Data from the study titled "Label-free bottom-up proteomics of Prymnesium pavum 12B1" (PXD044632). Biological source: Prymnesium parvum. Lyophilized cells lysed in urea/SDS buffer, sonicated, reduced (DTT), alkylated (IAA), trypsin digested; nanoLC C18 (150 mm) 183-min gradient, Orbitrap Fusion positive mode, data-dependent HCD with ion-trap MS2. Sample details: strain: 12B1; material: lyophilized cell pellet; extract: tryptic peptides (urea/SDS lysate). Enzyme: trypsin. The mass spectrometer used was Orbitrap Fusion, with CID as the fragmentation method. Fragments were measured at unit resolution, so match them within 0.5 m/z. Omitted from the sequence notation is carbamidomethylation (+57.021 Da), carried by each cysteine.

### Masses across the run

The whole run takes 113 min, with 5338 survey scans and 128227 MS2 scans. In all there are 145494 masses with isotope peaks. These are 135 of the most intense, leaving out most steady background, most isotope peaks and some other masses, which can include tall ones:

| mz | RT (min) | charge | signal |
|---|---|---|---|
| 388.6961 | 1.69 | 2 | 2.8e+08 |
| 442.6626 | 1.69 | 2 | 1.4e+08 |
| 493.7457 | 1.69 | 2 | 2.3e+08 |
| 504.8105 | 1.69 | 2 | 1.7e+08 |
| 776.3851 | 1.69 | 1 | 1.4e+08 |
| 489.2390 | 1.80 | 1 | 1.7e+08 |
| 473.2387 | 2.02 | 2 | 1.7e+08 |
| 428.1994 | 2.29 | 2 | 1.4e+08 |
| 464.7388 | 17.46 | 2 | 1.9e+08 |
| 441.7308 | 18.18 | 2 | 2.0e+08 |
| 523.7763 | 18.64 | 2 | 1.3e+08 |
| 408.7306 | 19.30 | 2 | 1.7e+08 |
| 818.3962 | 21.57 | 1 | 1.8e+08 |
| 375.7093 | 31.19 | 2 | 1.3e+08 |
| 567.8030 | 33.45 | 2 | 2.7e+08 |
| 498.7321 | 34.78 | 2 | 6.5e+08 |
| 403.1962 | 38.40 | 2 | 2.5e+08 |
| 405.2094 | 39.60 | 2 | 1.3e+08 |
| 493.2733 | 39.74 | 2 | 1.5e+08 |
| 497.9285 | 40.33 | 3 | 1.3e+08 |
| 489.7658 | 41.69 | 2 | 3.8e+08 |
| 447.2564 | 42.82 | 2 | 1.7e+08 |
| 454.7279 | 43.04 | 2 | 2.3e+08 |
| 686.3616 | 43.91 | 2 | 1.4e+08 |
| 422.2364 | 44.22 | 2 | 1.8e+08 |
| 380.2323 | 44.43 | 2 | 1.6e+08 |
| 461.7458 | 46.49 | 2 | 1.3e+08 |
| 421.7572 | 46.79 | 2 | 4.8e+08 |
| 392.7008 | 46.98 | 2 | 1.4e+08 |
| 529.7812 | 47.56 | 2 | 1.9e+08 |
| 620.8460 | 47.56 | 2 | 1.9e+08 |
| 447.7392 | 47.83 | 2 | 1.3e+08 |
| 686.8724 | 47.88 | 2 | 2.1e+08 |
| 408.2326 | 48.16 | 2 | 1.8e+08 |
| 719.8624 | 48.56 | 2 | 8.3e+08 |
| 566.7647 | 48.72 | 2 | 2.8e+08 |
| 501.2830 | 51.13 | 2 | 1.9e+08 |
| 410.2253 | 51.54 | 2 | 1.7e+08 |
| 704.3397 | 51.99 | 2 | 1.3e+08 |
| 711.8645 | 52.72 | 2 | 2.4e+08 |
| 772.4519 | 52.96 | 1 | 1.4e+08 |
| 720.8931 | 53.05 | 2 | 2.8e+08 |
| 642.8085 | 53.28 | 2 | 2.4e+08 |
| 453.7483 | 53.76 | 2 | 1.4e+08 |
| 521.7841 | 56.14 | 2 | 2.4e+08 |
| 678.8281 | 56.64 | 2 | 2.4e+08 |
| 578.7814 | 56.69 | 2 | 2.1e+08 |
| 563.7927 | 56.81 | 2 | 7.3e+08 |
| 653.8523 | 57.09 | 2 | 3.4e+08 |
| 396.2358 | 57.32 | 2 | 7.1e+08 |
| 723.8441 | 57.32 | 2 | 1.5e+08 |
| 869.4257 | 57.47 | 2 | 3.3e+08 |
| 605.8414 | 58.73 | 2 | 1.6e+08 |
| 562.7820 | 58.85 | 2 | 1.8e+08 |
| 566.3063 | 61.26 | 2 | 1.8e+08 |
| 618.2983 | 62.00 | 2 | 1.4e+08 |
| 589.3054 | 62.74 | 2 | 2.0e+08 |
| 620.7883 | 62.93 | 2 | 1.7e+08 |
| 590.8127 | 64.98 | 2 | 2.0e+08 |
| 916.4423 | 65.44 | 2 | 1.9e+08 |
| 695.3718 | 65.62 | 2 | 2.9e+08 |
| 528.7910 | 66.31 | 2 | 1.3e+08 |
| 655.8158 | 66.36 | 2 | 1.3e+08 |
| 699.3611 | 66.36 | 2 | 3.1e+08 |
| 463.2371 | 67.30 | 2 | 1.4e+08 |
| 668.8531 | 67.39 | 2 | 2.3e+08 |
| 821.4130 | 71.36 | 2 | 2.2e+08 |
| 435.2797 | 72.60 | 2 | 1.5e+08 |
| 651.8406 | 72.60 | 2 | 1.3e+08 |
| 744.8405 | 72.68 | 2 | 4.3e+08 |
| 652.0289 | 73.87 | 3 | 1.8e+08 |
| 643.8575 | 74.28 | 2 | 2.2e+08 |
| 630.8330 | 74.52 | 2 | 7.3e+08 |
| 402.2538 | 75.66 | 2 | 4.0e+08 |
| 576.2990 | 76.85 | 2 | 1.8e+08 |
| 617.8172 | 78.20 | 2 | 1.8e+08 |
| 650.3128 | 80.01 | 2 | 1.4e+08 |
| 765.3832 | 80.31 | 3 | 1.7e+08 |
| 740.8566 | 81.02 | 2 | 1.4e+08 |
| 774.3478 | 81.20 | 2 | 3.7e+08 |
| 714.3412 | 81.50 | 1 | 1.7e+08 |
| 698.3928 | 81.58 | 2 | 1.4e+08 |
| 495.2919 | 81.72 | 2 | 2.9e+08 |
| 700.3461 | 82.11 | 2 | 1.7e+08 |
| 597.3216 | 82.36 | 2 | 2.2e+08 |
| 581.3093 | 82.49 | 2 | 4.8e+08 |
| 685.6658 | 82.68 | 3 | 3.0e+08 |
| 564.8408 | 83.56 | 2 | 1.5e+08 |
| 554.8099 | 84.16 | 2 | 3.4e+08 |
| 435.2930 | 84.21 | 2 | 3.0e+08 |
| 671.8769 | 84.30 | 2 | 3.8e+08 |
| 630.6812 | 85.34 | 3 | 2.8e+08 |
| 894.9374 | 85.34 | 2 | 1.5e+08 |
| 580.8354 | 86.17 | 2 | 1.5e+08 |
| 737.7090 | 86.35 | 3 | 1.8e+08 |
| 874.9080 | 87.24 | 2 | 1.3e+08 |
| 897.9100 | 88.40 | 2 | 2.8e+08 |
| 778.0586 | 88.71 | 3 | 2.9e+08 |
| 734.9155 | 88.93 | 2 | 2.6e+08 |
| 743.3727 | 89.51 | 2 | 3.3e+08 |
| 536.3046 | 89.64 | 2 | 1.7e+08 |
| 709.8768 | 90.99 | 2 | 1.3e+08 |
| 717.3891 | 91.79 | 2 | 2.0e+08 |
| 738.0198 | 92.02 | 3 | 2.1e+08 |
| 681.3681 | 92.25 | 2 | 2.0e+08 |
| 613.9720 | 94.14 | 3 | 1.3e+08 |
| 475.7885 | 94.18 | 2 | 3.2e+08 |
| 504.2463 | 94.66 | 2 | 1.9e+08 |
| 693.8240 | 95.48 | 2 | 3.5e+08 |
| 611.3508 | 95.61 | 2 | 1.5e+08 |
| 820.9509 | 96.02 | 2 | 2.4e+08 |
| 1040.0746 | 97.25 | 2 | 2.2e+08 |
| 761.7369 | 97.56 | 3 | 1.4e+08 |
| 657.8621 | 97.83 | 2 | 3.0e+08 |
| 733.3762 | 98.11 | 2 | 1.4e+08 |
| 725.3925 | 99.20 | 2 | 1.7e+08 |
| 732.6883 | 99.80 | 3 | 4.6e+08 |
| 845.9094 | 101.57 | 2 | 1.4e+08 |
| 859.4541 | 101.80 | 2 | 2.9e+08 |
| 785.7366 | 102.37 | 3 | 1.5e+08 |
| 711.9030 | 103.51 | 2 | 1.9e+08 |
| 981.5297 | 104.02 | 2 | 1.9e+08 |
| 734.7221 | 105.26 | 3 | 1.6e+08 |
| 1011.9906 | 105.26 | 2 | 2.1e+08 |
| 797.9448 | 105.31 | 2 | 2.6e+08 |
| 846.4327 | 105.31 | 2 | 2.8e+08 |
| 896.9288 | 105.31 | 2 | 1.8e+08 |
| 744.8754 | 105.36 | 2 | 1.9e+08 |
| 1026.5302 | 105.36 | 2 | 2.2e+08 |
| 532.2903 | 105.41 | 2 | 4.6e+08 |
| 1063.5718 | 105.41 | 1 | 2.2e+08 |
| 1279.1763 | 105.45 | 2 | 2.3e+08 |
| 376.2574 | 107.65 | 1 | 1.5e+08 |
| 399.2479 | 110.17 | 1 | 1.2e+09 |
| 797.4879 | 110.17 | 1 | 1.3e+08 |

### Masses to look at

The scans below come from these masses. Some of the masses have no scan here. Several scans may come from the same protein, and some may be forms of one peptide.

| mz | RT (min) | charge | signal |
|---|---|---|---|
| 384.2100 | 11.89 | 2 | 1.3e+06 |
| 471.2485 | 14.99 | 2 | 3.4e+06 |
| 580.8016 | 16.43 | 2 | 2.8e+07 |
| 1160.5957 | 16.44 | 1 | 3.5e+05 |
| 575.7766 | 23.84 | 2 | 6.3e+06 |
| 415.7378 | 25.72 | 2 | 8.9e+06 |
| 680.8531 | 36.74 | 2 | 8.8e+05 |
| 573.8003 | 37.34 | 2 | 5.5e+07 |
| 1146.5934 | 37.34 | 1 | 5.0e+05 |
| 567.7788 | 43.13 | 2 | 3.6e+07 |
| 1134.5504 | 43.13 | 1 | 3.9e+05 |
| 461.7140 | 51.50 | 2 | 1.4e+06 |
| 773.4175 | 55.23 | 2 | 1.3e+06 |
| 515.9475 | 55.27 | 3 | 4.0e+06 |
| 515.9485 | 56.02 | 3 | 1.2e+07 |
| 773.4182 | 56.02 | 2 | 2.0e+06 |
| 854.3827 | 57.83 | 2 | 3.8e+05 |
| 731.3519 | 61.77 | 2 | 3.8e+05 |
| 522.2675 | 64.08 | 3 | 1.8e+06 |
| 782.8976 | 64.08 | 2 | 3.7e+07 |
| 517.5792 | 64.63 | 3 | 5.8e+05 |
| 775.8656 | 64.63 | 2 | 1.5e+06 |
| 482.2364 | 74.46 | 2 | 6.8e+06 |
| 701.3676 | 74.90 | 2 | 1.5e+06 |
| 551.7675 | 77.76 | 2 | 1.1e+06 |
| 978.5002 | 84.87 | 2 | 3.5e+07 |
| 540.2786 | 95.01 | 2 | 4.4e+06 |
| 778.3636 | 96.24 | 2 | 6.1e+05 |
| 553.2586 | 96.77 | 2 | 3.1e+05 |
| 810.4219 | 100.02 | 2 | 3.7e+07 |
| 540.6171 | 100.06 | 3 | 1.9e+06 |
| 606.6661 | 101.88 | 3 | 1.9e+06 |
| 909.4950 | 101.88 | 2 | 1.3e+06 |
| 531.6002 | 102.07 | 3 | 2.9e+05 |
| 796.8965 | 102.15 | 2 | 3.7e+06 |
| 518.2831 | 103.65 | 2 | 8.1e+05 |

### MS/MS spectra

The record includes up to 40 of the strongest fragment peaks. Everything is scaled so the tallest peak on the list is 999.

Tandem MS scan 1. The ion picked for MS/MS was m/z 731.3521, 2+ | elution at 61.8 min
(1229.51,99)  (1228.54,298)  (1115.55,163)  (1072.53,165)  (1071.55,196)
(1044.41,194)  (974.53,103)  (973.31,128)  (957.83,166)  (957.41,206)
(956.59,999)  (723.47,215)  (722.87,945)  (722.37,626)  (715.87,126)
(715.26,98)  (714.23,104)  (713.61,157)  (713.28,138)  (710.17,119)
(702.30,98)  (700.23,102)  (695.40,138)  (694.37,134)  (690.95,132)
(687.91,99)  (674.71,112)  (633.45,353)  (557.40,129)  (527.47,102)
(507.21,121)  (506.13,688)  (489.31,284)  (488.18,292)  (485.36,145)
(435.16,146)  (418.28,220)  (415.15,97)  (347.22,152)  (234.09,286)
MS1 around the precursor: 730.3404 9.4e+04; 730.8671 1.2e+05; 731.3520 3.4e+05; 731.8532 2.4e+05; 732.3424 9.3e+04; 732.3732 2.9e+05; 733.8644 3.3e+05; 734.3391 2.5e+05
Call: SSDTDPEQLAAISK
Match confidence: confident, 99%
Other candidates: none close
Peak annotations: y2 234.09, y3 347.22, y4 418.28, y5 489.31, y9 956.59, y10 1071.55, y13²⁺ 687.91, b5 506.13, b9 973.31, b10 1044.41, b11 1115.55, b12 1228.54, y10-H2O²⁺ 527.47, b5-H2O 488.18, parent-H2O²⁺ 722.37, b5+i 507.21, y9+i 957.41, y10+i 1072.53, b12+i 1229.51

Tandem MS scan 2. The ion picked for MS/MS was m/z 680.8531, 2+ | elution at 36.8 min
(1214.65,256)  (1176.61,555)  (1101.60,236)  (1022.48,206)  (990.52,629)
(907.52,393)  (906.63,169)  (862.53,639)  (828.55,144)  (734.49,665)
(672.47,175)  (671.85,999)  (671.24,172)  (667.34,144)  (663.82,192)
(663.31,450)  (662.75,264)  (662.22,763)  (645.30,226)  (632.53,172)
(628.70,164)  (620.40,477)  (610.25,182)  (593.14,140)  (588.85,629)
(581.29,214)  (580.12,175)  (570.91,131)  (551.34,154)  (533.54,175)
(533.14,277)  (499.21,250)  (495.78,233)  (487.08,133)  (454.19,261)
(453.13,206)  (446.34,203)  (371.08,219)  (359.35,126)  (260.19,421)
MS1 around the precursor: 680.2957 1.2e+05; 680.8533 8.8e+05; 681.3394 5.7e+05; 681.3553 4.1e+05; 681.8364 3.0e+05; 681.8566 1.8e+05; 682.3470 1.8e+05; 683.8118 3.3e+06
Call: ALGEQQNSSSVIK
Match confidence: confident, 99%
Other candidates: none close
Peak annotations: y2 260.19, y3 359.35, y4 446.34, y5 533.54, y6 620.40, y7 734.49, y8 862.53, y9 990.52, y9²⁺ 495.78, y11 1176.61, y11²⁺ 588.85, y12²⁺ 645.30, b4 371.08, b5 499.21, b8 828.55, b12 1214.65, b6-NH3 610.25, b11 or y10-H2O 1101.60, parent-H2O²⁺ 671.85

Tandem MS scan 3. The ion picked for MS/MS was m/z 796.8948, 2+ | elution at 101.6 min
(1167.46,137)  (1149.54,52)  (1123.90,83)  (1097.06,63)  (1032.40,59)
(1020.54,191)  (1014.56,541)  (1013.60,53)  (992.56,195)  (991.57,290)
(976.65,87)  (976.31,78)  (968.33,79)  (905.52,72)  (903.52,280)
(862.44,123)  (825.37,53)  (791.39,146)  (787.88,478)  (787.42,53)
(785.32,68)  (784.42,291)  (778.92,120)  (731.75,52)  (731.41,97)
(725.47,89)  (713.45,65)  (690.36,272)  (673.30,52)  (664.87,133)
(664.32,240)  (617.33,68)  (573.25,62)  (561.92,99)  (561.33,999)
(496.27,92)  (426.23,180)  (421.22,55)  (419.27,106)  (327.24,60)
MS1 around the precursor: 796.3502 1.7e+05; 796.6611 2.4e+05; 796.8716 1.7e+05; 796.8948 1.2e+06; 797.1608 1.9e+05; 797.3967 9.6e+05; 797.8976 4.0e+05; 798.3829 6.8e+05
Call: [Formyl]-LNAVFGTATEPSTTR
Match confidence: probable, 85%
Other candidates: none close
Peak annotations: y5 561.33, y6 690.36, y7 791.39, y8 862.44, y10 1020.54, y11 1167.46, b3 327.24, b4 426.23, b5 573.25, b7 731.41, b9 903.52, b10 1032.40, y6-NH3 673.30, y11-H2O 1149.54, b7-H2O 713.45, b8-H2O 784.42, b10-H2O 1014.56, parent-H2O²⁺ 787.88

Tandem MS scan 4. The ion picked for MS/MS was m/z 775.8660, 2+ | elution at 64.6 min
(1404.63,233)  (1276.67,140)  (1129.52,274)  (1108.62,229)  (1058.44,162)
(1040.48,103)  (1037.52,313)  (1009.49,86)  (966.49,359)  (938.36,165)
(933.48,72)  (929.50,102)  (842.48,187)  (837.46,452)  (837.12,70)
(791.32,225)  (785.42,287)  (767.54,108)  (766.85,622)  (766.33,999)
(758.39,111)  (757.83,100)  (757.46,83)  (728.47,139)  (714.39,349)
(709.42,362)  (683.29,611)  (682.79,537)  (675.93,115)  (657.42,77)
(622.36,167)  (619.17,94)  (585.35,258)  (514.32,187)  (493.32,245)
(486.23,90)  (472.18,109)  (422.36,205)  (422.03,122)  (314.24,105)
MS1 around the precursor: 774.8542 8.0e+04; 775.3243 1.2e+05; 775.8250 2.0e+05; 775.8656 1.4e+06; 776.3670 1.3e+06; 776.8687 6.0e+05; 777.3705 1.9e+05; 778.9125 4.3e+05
Call: AELEAAEAGSEAFQK
Match confidence: confident, 99%
Other candidates: none close
Peak annotations: y3 422.36, y4 493.32, y5 622.36, y6 709.42, y7 766.33, y8 837.46, y9 966.49, y10 1037.52, y11 1108.62, y13²⁺ 675.93, b3 314.24, b5 514.32, b6 585.35, b7 714.39, b8 785.42, b9 842.48, b10 929.50, b11 1058.44, b12 1129.52, b13 1276.67, b14 1404.63, b11-H2O 1040.48, a5 486.23, a8 757.46, parent-H2O²⁺ 766.85

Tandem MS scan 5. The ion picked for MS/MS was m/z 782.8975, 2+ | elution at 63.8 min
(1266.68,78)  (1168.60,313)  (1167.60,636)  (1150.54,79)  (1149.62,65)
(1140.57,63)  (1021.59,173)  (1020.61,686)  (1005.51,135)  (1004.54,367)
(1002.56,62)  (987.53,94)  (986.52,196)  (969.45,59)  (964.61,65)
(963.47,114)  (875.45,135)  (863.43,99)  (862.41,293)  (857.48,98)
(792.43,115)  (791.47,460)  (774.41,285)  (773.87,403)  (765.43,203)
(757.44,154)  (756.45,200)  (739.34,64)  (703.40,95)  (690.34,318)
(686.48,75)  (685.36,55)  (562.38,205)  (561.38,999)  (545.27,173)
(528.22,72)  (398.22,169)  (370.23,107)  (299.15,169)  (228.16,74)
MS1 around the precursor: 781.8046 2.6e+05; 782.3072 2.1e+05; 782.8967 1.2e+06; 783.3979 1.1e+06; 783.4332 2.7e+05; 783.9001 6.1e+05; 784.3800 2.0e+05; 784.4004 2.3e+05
Relative to scan 3, the neutral mass is about 27.99 Da lighter. Recurring here: that scan's y5, y6, y7, y8, y10 and y11. Shifted by that mass: that scan's b3 to 299.15, b4 to 398.22, b5 to 545.27, b7 to 703.40, b9 to 875.45.
Call: LNAVFGTATEPSTTR
Match confidence: confident, 99%
Other candidates: none close
Peak annotations: y5 561.38, y6 690.34, y7 791.47, y8 862.41, y9 963.47, y10 1020.61, y11 1167.60, y12 1266.68, b2 228.16, b3 299.15, b4 398.22, b5 545.27, b7 703.40, b9 875.45, b10 1004.54, y10-H2O 1002.56, y11-H2O 1149.62, y11-NH3 1150.54, b5-NH3 528.22, b7-H2O 685.36, b7-NH3 686.48, b8-H2O 756.45, b9-H2O 857.48, b10-H2O 986.52, a4 370.23, parent-H2O²⁺ 773.87, y5+i 562.38, y7+i 792.43, y8+i 863.43, y9+i 964.61, b10-H2O+i 987.53, b10+i 1005.51, y10+i 1021.59, y11+i 1168.60

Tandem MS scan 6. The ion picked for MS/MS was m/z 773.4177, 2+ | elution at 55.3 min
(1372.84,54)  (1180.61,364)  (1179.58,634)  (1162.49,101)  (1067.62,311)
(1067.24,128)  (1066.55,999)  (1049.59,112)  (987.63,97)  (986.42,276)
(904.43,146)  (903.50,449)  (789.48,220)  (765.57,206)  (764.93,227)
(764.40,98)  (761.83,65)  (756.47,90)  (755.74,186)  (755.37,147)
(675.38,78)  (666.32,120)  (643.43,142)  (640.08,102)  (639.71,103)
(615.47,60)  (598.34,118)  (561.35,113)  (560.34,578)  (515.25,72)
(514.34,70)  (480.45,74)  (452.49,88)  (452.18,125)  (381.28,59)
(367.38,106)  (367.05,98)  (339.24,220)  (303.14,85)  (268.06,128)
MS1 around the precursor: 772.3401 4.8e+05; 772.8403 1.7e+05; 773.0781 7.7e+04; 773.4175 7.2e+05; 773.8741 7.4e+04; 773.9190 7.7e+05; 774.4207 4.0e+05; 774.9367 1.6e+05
Call: GPLVIYNNDSGIKR
Match confidence: confident, 99%
Other candidates: none close
Peak annotations: y2 303.14, y5 560.34, y6 675.38, y7 789.48, y8 903.50, y8²⁺ 452.18, y9 1066.55, y10 1179.58, y11²⁺ 640.08, b3 268.06, b4 367.38, b5 480.45, b6 643.43, b9 986.42, y9-NH3 1049.59, a4 339.24, a6 615.47, parent-H2O²⁺ 764.40, y5+i 561.35, y8+i 904.43, y10+i 1180.61

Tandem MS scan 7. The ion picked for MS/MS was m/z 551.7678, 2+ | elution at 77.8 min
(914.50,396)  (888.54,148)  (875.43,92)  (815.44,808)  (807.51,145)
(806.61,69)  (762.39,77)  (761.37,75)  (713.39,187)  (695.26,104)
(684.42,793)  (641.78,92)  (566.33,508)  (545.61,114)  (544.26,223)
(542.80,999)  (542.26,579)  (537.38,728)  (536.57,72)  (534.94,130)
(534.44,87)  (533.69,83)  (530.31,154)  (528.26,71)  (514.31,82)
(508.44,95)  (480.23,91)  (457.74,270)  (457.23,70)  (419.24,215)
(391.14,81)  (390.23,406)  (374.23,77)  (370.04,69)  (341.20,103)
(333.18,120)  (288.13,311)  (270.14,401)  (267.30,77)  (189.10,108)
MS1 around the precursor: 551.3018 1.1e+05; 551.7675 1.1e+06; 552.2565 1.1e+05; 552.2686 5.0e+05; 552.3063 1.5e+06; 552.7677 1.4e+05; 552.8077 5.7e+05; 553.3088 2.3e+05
Call: STVMFFGSAR
Match confidence: confident, 99%
Other candidates: none close
Peak annotations: y3 333.18, y4 390.23, y5 537.38, y6 684.42, y7 815.44, y8 914.50, y8²⁺ 457.74, y9²⁺ 508.44, b2 189.10, b3 288.13, b4 419.24, b5 566.33, b6 713.39, b3-H2O 270.14, parent-H2O²⁺ 542.80, y4+i 391.14

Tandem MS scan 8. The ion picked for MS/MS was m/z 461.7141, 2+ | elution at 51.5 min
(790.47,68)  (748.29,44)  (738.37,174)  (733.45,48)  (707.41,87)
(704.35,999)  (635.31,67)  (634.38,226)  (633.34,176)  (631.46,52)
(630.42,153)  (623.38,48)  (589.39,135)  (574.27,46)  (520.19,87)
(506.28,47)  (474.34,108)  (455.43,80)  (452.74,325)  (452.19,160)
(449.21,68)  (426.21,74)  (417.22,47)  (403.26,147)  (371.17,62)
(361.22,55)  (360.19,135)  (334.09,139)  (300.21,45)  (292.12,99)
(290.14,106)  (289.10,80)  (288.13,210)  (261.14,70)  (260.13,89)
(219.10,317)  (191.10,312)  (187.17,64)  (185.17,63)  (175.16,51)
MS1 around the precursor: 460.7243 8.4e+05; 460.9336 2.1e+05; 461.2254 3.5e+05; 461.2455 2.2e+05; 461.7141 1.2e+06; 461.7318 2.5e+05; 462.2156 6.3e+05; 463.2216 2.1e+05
Call: AFDDALDR
Match confidence: confident, 99%
Other candidates: none close
Peak annotations: y1 175.16, y2 290.14, y3 403.26, y4 474.34, y5 589.39, y6 704.35, y7²⁺ 426.21, b2 219.10, b3 334.09, b4 449.21, b5 520.19, b6 633.34, b7 748.29, y7-H2O²⁺ 417.22, a2 191.10, parent-H2O²⁺ 452.74

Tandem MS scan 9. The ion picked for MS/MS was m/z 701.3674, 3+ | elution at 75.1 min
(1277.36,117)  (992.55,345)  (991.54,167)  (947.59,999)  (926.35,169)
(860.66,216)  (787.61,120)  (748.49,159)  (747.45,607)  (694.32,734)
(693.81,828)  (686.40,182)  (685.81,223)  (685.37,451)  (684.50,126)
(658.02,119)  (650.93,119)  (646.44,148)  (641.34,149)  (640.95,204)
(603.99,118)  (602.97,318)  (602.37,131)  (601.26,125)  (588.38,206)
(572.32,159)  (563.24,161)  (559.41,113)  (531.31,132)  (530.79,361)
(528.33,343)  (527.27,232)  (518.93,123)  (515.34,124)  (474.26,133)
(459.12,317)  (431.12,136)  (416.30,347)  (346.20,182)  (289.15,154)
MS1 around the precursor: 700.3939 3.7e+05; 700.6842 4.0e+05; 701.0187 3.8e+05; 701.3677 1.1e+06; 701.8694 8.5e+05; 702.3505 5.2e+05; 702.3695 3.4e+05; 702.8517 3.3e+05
Call: unassigned

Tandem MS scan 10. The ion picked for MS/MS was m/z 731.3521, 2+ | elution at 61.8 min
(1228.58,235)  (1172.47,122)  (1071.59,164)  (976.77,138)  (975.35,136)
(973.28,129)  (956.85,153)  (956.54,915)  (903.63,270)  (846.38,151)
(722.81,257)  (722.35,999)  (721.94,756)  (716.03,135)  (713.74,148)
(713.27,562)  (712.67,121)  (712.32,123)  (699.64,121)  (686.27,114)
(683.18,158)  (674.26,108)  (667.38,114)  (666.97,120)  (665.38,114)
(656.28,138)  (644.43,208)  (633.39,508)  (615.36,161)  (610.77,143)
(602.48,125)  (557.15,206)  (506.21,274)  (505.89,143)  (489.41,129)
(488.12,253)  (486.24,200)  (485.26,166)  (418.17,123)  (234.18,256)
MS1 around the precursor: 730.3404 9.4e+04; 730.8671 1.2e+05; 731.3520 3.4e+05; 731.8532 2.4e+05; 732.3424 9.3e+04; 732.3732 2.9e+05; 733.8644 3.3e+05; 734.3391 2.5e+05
Same precursor as scan 1 and at about the same time. Shared peaks include that scan's b5, b12, y2, y4, y5, y9 and y10.
Call: SSDTDPEQLAAISK
Match confidence: confident, 99%
Other candidates: none close
Peak annotations: y2 234.18, y4 418.17, y5 489.41, y6 602.48, y9 956.54, y10 1071.59, y12²⁺ 644.43, b5 506.21, b12 1228.58, b5-H2O 488.12, parent-H2O²⁺ 722.35

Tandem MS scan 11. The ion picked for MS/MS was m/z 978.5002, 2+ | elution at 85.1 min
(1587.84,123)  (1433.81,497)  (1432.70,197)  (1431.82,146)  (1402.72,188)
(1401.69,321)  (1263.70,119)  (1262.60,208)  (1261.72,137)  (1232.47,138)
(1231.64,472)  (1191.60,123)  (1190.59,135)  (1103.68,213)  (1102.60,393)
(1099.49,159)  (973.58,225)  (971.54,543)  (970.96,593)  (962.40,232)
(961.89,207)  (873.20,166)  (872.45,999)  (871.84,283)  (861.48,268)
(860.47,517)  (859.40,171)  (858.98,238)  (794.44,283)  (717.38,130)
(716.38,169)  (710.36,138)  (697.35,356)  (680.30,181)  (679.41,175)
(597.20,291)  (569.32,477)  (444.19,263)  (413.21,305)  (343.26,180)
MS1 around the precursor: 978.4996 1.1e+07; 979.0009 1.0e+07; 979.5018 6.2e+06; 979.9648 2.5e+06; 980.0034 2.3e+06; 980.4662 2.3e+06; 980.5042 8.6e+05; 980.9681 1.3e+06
Call: no peptide assigned

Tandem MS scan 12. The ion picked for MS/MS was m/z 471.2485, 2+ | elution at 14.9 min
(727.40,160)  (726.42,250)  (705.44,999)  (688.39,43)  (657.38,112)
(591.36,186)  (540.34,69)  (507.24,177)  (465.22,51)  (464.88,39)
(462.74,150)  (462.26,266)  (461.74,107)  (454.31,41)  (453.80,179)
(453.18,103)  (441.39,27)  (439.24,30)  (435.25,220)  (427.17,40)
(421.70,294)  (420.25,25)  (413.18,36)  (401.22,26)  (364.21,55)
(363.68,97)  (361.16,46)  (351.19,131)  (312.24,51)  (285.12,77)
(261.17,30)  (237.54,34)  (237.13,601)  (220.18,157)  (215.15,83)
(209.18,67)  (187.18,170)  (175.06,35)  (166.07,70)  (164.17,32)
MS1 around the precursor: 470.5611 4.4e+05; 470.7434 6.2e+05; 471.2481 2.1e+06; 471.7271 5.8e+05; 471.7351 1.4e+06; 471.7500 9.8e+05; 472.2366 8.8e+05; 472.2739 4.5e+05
Call: VHNGVPYR
Match confidence: confident, 99%
Other candidates: none close
Peak annotations: y1 175.06, y3 435.25, y5 591.36, y6 705.44, y7²⁺ 421.70, b2 237.13, b3 351.19, b5 507.24, y6-NH3 688.39, a2 209.18, parent-H2O²⁺ 462.26

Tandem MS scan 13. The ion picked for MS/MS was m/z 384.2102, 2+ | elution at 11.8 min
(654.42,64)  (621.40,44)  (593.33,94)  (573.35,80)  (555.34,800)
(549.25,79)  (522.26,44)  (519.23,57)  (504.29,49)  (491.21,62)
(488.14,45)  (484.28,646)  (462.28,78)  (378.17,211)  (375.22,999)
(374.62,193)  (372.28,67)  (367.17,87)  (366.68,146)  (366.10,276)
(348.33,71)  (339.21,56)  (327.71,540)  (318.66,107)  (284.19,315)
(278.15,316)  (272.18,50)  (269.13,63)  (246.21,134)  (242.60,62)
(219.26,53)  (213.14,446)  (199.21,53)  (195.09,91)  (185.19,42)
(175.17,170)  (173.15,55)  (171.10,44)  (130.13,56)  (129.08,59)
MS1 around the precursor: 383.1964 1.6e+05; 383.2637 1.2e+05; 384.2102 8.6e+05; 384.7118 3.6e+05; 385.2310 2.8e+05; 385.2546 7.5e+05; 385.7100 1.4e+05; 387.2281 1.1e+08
Call: [Acetyl]-AVATHAR
Match confidence: likely, 80%
Other candidates: none close
Peak annotations: y1 175.17, y2 246.21, y4 484.28, y5 555.34, y5²⁺ 278.15, y6 654.42, y6²⁺ 327.71, b2 213.14, b3 284.19, b5 522.26, b6 593.33, b2-H2O 195.09, b5-H2O 504.29, a2 185.19, parent-H2O²⁺ 375.22

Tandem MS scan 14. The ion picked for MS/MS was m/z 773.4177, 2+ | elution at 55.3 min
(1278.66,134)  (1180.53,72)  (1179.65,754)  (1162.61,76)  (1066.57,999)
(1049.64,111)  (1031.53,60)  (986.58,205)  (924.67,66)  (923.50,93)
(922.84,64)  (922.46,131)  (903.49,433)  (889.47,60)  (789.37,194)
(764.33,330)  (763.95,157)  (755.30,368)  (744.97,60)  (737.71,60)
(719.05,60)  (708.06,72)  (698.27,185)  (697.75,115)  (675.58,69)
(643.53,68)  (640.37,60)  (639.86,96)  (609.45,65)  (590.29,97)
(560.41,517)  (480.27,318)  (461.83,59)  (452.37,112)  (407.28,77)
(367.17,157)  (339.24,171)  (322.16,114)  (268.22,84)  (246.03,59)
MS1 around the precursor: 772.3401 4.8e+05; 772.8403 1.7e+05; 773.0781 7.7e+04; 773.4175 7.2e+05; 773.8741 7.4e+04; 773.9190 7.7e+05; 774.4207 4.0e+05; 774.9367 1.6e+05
The same precursor as scan 6 and at about the same time. The peaks in common include scan 6's b9, y5, y6, y7, y8, y9, y10 and y11²⁺.
Call: GPLVIYNNDSGIKR
Match confidence: confident, 99%
Other candidates: none close
Peak annotations: y5 560.41, y6 675.58, y7 789.37, y8 903.49, y9 1066.57, y10 1179.65, y10²⁺ 590.29, y11 1278.66, y11²⁺ 639.86, y13²⁺ 744.97, b3 268.22, b4 367.17, b5 480.27, b6 643.53, b9 986.58, y10-NH3 1162.61, a4 339.24, a5 or y8²⁺ 452.37, parent-H2O²⁺ 764.33, y10+i 1180.53

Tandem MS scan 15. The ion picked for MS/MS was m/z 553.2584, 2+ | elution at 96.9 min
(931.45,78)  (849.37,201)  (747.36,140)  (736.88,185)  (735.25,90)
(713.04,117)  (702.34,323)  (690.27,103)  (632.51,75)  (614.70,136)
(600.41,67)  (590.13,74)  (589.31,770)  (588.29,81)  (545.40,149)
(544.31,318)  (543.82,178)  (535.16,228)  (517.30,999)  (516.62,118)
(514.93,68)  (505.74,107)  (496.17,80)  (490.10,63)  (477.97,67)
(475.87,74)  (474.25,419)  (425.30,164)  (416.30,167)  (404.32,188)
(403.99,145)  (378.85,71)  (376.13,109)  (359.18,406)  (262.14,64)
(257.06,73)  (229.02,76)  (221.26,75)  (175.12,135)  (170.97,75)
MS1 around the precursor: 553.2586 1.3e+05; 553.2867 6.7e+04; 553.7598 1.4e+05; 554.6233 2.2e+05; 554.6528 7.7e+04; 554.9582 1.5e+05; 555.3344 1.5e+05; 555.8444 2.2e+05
Call: [Formyl]-VEFLDDPSR
Match confidence: probable, 90%
Other candidates: none close
Peak annotations: y1 175.12, y2 262.14, y3 359.18, y4 474.25, y5 589.31, y6 702.34, y7 849.37, y7²⁺ 425.30, b2 257.06, b3 404.32, b4 517.30, b6 747.36, b8 931.45, y7-H2O²⁺ 416.30, a3 376.13, parent-H2O²⁺ 544.31, y5+i 590.13

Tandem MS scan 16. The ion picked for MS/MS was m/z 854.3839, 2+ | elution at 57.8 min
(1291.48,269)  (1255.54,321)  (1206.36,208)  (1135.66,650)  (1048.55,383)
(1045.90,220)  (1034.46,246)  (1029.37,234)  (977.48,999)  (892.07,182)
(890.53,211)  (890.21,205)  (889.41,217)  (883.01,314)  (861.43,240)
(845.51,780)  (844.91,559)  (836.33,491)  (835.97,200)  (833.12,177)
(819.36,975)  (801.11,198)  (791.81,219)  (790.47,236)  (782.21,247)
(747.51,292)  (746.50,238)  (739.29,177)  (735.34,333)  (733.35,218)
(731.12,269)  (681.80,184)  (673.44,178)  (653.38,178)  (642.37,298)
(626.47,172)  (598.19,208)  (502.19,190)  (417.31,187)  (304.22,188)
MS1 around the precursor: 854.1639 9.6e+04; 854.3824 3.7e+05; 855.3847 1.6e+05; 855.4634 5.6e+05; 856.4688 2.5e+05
Call: LDASDASASASADEIER
Match confidence: confident, 99%
Other candidates: none close
Peak annotations: y2 304.22, y3 417.31, y7 819.36, y9 977.48, y10 1048.55, y11 1135.66, y12 1206.36, b5 502.19, b10 889.41, b14 1291.48, b7-H2O 642.37, b12-H2O 1029.37, a10 861.43, parent-H2O²⁺ 845.51

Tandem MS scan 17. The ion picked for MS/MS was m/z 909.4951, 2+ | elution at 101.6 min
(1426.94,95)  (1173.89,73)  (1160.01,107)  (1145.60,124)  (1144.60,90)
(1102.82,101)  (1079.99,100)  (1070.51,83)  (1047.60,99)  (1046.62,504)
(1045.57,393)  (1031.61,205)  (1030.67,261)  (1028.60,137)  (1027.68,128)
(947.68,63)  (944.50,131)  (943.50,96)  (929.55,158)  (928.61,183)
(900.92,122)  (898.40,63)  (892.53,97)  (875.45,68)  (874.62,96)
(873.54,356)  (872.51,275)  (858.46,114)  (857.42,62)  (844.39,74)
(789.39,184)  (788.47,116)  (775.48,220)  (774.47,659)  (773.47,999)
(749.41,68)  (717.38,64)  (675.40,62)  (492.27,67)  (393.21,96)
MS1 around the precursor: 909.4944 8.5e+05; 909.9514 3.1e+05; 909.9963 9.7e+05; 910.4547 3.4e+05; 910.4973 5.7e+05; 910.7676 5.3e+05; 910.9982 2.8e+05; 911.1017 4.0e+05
Call: FAVASAVAASAVPALVM[Oxidation]AR
Match confidence: probable, 90%
Other candidates: none close
Peak annotations: y3 393.21, y4 492.27, y7 773.47, y8 872.51, y9 943.50, y10 1030.67, b8 717.38, b9 788.47, b10 875.45, b12 1045.57, b10-H2O 857.42, b11-H2O 928.61, y10+i 1031.61

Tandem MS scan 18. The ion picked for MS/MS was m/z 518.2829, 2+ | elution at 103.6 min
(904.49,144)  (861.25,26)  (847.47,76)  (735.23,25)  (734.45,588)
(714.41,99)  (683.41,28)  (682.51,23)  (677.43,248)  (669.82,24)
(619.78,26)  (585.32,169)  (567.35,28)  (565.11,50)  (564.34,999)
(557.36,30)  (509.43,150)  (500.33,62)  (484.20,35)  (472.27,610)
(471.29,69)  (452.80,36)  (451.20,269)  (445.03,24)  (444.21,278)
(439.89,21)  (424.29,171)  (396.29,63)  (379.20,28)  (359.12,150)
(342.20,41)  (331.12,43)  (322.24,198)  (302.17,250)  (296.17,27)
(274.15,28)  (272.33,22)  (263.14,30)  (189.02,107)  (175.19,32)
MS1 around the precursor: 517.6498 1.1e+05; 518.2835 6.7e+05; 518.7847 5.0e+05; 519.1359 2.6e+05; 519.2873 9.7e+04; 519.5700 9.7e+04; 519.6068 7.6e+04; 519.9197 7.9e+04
Call: MGLGILEFR
Match confidence: confident, 99%
Other candidates: none close
Peak annotations: y1 175.19, y2 322.24, y3 451.20, y4 564.34, y5 677.43, y6 734.45, y7 847.47, y7²⁺ 424.29, y8 904.49, y8²⁺ 452.80, b2 189.02, b3 302.17, b4 359.12, b5 472.27, b6 585.32, b7 714.41, b4-NH3 342.20, b6-H2O 567.35, a3 274.15, a6 557.36, parent-H2O²⁺ 509.43

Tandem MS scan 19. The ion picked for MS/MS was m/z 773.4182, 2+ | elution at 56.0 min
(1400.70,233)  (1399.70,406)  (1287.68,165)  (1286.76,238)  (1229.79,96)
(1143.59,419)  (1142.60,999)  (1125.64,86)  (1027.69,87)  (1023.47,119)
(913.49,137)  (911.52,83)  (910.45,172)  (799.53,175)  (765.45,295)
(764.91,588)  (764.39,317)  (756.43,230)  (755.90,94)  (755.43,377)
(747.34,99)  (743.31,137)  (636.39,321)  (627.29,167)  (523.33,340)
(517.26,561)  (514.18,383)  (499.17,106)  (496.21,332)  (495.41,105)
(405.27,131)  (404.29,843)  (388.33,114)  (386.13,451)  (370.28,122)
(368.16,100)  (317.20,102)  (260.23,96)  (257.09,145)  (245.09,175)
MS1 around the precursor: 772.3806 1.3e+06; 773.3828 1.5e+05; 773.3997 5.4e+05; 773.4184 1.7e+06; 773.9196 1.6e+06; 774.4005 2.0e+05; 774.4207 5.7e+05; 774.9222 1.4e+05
Call: RGPLVIYNNDSGIK
Match confidence: confident, 99%
Other candidates: none close
Peak annotations: y2 260.23, y3 317.20, y4 404.29, y7 747.34, y8 910.45, y9 1023.47, b5 523.33, b6 636.39, b7 799.53, b8 913.49, b9 1027.69, b10 1142.60, b12 1286.76, b13 1399.70, b10-NH3 1125.64, a5 495.41, parent-H2O²⁺ 764.91, y4+i 405.27, y8+i 911.52, b10+i 1143.59, b12+i 1287.68, b13+i 1400.70

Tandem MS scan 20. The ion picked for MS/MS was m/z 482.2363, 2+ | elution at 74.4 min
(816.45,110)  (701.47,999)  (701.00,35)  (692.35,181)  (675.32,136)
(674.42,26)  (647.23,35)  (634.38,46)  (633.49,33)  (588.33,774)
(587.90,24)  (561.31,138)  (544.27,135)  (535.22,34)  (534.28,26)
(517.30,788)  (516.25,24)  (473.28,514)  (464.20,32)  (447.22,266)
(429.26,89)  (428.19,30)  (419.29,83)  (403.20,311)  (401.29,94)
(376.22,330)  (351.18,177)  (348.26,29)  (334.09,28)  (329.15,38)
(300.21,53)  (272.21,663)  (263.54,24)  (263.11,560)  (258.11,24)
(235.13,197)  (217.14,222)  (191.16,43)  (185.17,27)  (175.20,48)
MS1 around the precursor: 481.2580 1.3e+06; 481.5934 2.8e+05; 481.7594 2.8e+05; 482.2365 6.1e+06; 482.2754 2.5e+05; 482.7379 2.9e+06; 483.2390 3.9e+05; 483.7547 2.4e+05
Call: FDLANMPR
Match confidence: confident, 99%
Other candidates: none close
Peak annotations: y1 175.20, y2 272.21, y3 403.20, y4 517.30, y5 588.33, y6 701.47, y6²⁺ 351.18, y7 816.45, b2 263.11, b3 376.22, b4 447.22, b5 561.31, b6 692.35, b4-H2O 429.26, b5-NH3 544.27, b6-H2O 674.42, b6-NH3 675.32, a2 235.13, a3 348.26, a4 419.29, parent-H2O²⁺ 473.28

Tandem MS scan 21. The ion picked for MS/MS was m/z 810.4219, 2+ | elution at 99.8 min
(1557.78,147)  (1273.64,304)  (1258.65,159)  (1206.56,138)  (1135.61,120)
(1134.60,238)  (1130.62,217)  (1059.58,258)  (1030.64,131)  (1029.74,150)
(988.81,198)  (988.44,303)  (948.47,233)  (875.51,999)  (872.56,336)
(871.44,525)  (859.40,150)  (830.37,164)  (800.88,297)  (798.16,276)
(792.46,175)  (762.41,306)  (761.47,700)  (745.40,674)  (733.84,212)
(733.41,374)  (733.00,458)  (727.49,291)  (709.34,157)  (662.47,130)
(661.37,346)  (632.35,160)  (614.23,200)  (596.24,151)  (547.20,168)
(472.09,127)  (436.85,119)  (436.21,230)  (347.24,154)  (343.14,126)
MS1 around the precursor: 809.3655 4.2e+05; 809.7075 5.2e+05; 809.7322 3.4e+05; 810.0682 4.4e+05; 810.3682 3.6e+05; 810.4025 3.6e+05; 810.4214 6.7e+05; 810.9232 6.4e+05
Call: STVAMAALNPFAVEAK
Match confidence: probable, 90%
Other candidates: none close
Peak annotations: y3 347.24, y7 761.47, y8 875.51, y9 988.44, y10 1059.58, y11 1130.62, b7 632.35, b8 745.40, b9 859.40, b13 1273.64, b5-H2O 472.09, b7-H2O 614.23, y7+i 762.41

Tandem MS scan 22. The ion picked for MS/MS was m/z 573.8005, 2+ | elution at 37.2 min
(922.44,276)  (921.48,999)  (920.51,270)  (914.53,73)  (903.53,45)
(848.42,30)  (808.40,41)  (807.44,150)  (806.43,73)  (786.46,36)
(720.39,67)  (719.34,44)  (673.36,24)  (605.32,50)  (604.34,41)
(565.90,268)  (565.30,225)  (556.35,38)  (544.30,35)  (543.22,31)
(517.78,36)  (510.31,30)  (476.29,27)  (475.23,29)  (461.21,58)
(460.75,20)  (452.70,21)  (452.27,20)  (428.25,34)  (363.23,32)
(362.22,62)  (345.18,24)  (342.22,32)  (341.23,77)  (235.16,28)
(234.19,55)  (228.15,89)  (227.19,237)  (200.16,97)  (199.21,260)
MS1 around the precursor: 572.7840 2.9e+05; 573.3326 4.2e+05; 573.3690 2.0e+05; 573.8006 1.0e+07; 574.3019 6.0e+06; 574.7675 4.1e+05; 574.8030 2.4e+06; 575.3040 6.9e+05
Call: LINSDEIQSK
Match confidence: confident, 99%
Other candidates: none close
Peak annotations: y2 234.19, y3 362.22, y4 475.23, y5 604.34, y6 719.34, y7 806.43, y8 920.51, b2 227.19, b3 341.23, b4 428.25, b5 543.22, y3-NH3 345.18, a2 199.21

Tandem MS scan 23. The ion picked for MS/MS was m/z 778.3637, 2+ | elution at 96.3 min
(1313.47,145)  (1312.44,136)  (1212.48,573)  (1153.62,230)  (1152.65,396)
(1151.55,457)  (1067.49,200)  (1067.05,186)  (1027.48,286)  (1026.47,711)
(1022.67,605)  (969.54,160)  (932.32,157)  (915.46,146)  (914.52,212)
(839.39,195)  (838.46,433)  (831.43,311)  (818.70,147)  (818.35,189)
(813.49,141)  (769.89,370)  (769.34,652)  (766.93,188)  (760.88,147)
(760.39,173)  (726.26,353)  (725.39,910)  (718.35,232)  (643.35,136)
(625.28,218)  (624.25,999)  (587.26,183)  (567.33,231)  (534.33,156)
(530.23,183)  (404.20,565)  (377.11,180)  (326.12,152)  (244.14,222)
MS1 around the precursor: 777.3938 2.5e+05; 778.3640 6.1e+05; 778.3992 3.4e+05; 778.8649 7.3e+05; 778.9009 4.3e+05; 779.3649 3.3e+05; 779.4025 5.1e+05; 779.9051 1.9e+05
Call: ITEWGMLTGYCPK
Match confidence: confident, 99%
Other candidates: none close
Peak annotations: y2 244.14, y3 404.20, y4 567.33, y5 624.25, y6 725.39, y7 838.46, y8 969.54, y9 1026.47, y10 1212.48, b4 530.23, b5 587.26, b6 718.35, b7 831.43, b11 1312.44, b3-H2O 326.12, b7-H2O 813.49, b8-H2O 914.52, parent-H2O²⁺ 769.34, y5+i 625.28, y6+i 726.26, y7+i 839.39, b8-H2O+i 915.46, y9+i 1027.48

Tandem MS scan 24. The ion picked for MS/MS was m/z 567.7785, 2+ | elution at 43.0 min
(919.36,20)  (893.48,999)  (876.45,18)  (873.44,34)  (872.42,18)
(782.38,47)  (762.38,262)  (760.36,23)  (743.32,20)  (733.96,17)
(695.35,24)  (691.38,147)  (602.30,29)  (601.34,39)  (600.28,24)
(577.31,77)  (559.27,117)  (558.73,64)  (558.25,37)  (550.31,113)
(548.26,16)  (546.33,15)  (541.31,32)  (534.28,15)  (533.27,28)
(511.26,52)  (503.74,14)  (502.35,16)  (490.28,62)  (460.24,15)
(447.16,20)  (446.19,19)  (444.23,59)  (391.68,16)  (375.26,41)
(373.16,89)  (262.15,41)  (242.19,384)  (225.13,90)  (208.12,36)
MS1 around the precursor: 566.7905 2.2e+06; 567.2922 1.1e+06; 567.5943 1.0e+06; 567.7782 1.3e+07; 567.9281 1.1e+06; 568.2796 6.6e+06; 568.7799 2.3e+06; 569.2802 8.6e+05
Call: LQMANSDLSR
Match confidence: confident, 99%
Other candidates: none close
Peak annotations: y2 262.15, y3 375.26, y4 490.28, y5 577.31, y6 691.38, y7 762.38, y8 893.48, y9²⁺ 511.26, b2 242.19, b3 373.16, b4 444.23, b5 558.25, b7 760.36, b8 873.44, b2-NH3 225.13, b5-NH3 541.31, b7-NH3 743.32, parent-H2O²⁺ 558.73

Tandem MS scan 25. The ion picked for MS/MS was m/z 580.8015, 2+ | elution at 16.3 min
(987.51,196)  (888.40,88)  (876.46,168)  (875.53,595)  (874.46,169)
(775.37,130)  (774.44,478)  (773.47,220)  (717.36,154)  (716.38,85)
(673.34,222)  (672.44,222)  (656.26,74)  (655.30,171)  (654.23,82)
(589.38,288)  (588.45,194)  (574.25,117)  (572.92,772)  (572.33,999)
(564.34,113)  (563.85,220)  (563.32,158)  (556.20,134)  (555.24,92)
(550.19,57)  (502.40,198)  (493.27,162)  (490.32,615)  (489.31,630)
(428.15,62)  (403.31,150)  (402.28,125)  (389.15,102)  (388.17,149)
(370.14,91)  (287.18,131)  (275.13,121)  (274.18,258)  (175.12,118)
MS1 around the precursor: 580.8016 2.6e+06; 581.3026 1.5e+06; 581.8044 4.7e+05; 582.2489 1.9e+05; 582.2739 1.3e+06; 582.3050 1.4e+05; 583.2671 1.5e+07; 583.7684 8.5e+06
Call: TGQTGQVSQVR
Match confidence: confident, 99%
Other candidates: none close
Peak annotations: y1 175.12, y2 274.18, y3 402.28, y4 489.31, y5 588.45, y6 716.38, y7 773.47, y8 874.46, b3 287.18, b4 388.17, b7 672.44, b4-H2O 370.14, b5-NH3 428.15, b6-H2O 555.24, b6-NH3 556.20, b7-NH3 655.30, b7-NH3+i 656.26

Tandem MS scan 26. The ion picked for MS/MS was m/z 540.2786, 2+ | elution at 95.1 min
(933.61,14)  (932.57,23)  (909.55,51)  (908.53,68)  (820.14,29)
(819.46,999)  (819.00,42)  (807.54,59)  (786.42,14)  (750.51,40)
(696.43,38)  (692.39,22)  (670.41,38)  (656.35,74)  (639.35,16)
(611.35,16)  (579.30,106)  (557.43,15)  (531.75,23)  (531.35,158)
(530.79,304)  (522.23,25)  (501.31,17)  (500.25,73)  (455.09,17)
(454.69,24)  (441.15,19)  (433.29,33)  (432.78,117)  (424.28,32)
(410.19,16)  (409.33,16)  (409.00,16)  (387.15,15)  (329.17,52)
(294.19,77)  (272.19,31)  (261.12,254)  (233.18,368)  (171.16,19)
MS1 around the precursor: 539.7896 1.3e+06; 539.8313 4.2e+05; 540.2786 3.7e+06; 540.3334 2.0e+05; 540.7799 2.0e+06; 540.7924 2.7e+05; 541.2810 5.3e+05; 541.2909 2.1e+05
Call: FIYNTFFK
Match confidence: confident, 99%
Other candidates: none close
Peak annotations: y2 294.19, y5 656.35, y6 819.46, y7 932.57, b2 261.12, b6 786.42, a2 233.18, parent-H2O²⁺ 530.79

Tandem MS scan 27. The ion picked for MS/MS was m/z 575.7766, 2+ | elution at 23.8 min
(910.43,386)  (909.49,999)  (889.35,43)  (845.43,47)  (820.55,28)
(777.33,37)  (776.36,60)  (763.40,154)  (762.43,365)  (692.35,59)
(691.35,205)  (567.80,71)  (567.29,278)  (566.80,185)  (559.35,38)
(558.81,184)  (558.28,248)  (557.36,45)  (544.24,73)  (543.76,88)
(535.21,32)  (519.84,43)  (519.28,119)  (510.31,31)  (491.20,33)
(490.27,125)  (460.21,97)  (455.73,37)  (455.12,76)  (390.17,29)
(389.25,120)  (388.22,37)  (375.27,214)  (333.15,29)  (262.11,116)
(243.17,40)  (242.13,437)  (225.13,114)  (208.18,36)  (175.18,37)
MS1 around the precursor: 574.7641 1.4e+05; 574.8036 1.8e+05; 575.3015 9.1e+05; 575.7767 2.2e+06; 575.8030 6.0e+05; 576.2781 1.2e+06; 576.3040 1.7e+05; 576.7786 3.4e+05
Compared with scan 24, this peptide measures about 16.00 Da heavier. Shared peaks include scan 24's b2, y2, y3, y4, y6 and y7. Shifted by that mass: scan 24's b3 to 389.25, b4 to 460.21, b7 to 776.36, b8 to 889.35, y8 to 909.49.
Call: LQM[Oxidation]ANSDLSR
Match confidence: confident, 99%
Other candidates: none close
Peak annotations: y1 175.18, y2 262.11, y3 375.27, y4 490.27, y6 691.35, y7 762.43, y8 909.49, y9²⁺ 519.28, b2 242.13, b3 389.25, b4 460.21, b7 776.36, b8 889.35, b2-NH3 225.13, b5-NH3 557.36, parent-H2O²⁺ 566.80, b3+i 390.17, y4+i 491.20, y6+i 692.35, y7+i 763.40, b7+i 777.33, y8+i 910.43

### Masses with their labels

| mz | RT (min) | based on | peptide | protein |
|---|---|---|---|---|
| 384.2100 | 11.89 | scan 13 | [Acetyl]-AVATHAR (uncertain) | EF-hand domain-containing protein (A0AB34J8M7), if the peptide is right |
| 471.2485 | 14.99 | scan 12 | VHNGVPYR | Large ribosomal subunit protein uL4 C-terminal domain-containing protein (A0AB34IED7) |
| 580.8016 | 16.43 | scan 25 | TGQTGQVSQVR | 40S ribosomal protein S28 (A0AB34JII0) |
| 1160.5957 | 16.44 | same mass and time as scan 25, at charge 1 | TGQTGQVSQVR | 40S ribosomal protein S28 (A0AB34JII0) |
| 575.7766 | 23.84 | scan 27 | LQM[Oxidation]ANSDLSR | Large ribosomal subunit protein uL4 C-terminal domain-containing protein (A0AB34IED7) |
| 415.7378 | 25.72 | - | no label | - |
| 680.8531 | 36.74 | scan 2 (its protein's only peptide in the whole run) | ALGEQQNSSSVIK | RNA polymerase II-associated factor 1 homolog (A0AB34K1H9) (rests on one peptide) |
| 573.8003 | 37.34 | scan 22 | LINSDEIQSK | Large ribosomal subunit protein uL4 C-terminal domain-containing protein (A0AB34IED7) |
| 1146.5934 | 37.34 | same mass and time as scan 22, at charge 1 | LINSDEIQSK | Large ribosomal subunit protein uL4 C-terminal domain-containing protein (A0AB34IED7) |
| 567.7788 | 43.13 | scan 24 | LQMANSDLSR | Large ribosomal subunit protein uL4 C-terminal domain-containing protein (A0AB34IED7) |
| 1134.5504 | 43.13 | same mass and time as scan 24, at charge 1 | LQMANSDLSR | Large ribosomal subunit protein uL4 C-terminal domain-containing protein (A0AB34IED7) |
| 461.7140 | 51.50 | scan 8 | AFDDALDR | EF-hand domain-containing protein (A0AB34J8M7) |
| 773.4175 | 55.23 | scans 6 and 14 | GPLVIYNNDSGIKR | Large ribosomal subunit protein uL4 C-terminal domain-containing protein (A0AB34IED7) |
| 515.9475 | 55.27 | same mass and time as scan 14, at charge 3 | GPLVIYNNDSGIKR | Large ribosomal subunit protein uL4 C-terminal domain-containing protein (A0AB34IED7) |
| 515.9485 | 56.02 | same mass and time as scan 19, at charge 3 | RGPLVIYNNDSGIK | Large ribosomal subunit protein uL4 C-terminal domain-containing protein (A0AB34IED7) |
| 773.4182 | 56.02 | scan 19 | RGPLVIYNNDSGIK | Large ribosomal subunit protein uL4 C-terminal domain-containing protein (A0AB34IED7) |
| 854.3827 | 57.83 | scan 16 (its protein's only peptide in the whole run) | LDASDASASASADEIER | Golgi SNAP receptor complex member 1 (A0AB34IUA6) (rests on one peptide) |
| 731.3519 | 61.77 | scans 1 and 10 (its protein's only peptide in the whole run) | SSDTDPEQLAAISK | Protein kinase domain-containing protein (A0AB34IN72) (rests on one peptide) |
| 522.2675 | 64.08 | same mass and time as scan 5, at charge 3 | LNAVFGTATEPSTTR | Large ribosomal subunit protein uL4 C-terminal domain-containing protein (A0AB34IED7) |
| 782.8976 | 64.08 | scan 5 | LNAVFGTATEPSTTR | Large ribosomal subunit protein uL4 C-terminal domain-containing protein (A0AB34IED7) |
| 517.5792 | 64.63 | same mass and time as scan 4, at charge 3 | AELEAAEAGSEAFQK | Lysine decarboxylase (A0AB34JWA0) |
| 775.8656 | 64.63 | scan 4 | AELEAAEAGSEAFQK | Lysine decarboxylase (A0AB34JWA0) |
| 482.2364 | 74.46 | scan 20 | FDLANMPR | Aminoacyl-tRNA hydrolase (A0AB34IF14) |
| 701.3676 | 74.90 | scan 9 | no label | - |
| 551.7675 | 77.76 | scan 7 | STVMFFGSAR | Lysine decarboxylase (A0AB34JWA0) |
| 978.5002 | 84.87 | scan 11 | no label | - |
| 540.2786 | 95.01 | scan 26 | FIYNTFFK | Complex III subunit 9 (A0AB34IJL4) |
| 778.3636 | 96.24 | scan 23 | ITEWGMLTGYCPK | Lysine decarboxylase (A0AB34JWA0) |
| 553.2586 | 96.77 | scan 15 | [Formyl]-VEFLDDPSR | 40S ribosomal protein S28 (A0AB34JII0) |
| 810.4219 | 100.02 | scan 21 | STVAMAALNPFAVEAK | Large ribosomal subunit protein uL4 C-terminal domain-containing protein (A0AB34IED7) |
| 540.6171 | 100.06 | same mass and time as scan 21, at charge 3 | STVAMAALNPFAVEAK | Large ribosomal subunit protein uL4 C-terminal domain-containing protein (A0AB34IED7) |
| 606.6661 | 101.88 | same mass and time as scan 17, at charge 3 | FAVASAVAASAVPALVM[Oxidation]AR | Large ribosomal subunit protein uL4 C-terminal domain-containing protein (A0AB34IED7) |
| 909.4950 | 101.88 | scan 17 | FAVASAVAASAVPALVM[Oxidation]AR | Large ribosomal subunit protein uL4 C-terminal domain-containing protein (A0AB34IED7) |
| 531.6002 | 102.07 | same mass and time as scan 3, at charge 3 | [Formyl]-LNAVFGTATEPSTTR | Large ribosomal subunit protein uL4 C-terminal domain-containing protein (A0AB34IED7) |
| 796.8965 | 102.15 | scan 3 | [Formyl]-LNAVFGTATEPSTTR | Large ribosomal subunit protein uL4 C-terminal domain-containing protein (A0AB34IED7) |
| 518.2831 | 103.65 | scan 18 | MGLGILEFR | 3-hydroxyacyl-CoA dehydrogenase NAD binding domain-containing protein (A0AB34IWP0) |

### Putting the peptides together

- Scans 3, 5, 6, 12, 14, 17, 19, 21, 22, 24 and 27: 8 peptides of Large ribosomal subunit protein uL4 C-terminal domain-containing protein (AB1Y20_014226, A0AB34IED7). These scans cover residues 119-137, 202-216, 257-279, 283-302 and 322-337 of its 378 residues.
- Scans 4, 7 and 23: 3 peptides of Lysine decarboxylase (AB1Y20_019862, A0AB34JWA0). These scans cover residues 64-73, 89-103 and 131-143 of its 379 residues.
- Scans 15 and 25: 2 peptides of 40S ribosomal protein S28 (AB1Y20_021041, A0AB34JII0). These scans cover residues 136-155 of its 184 residues.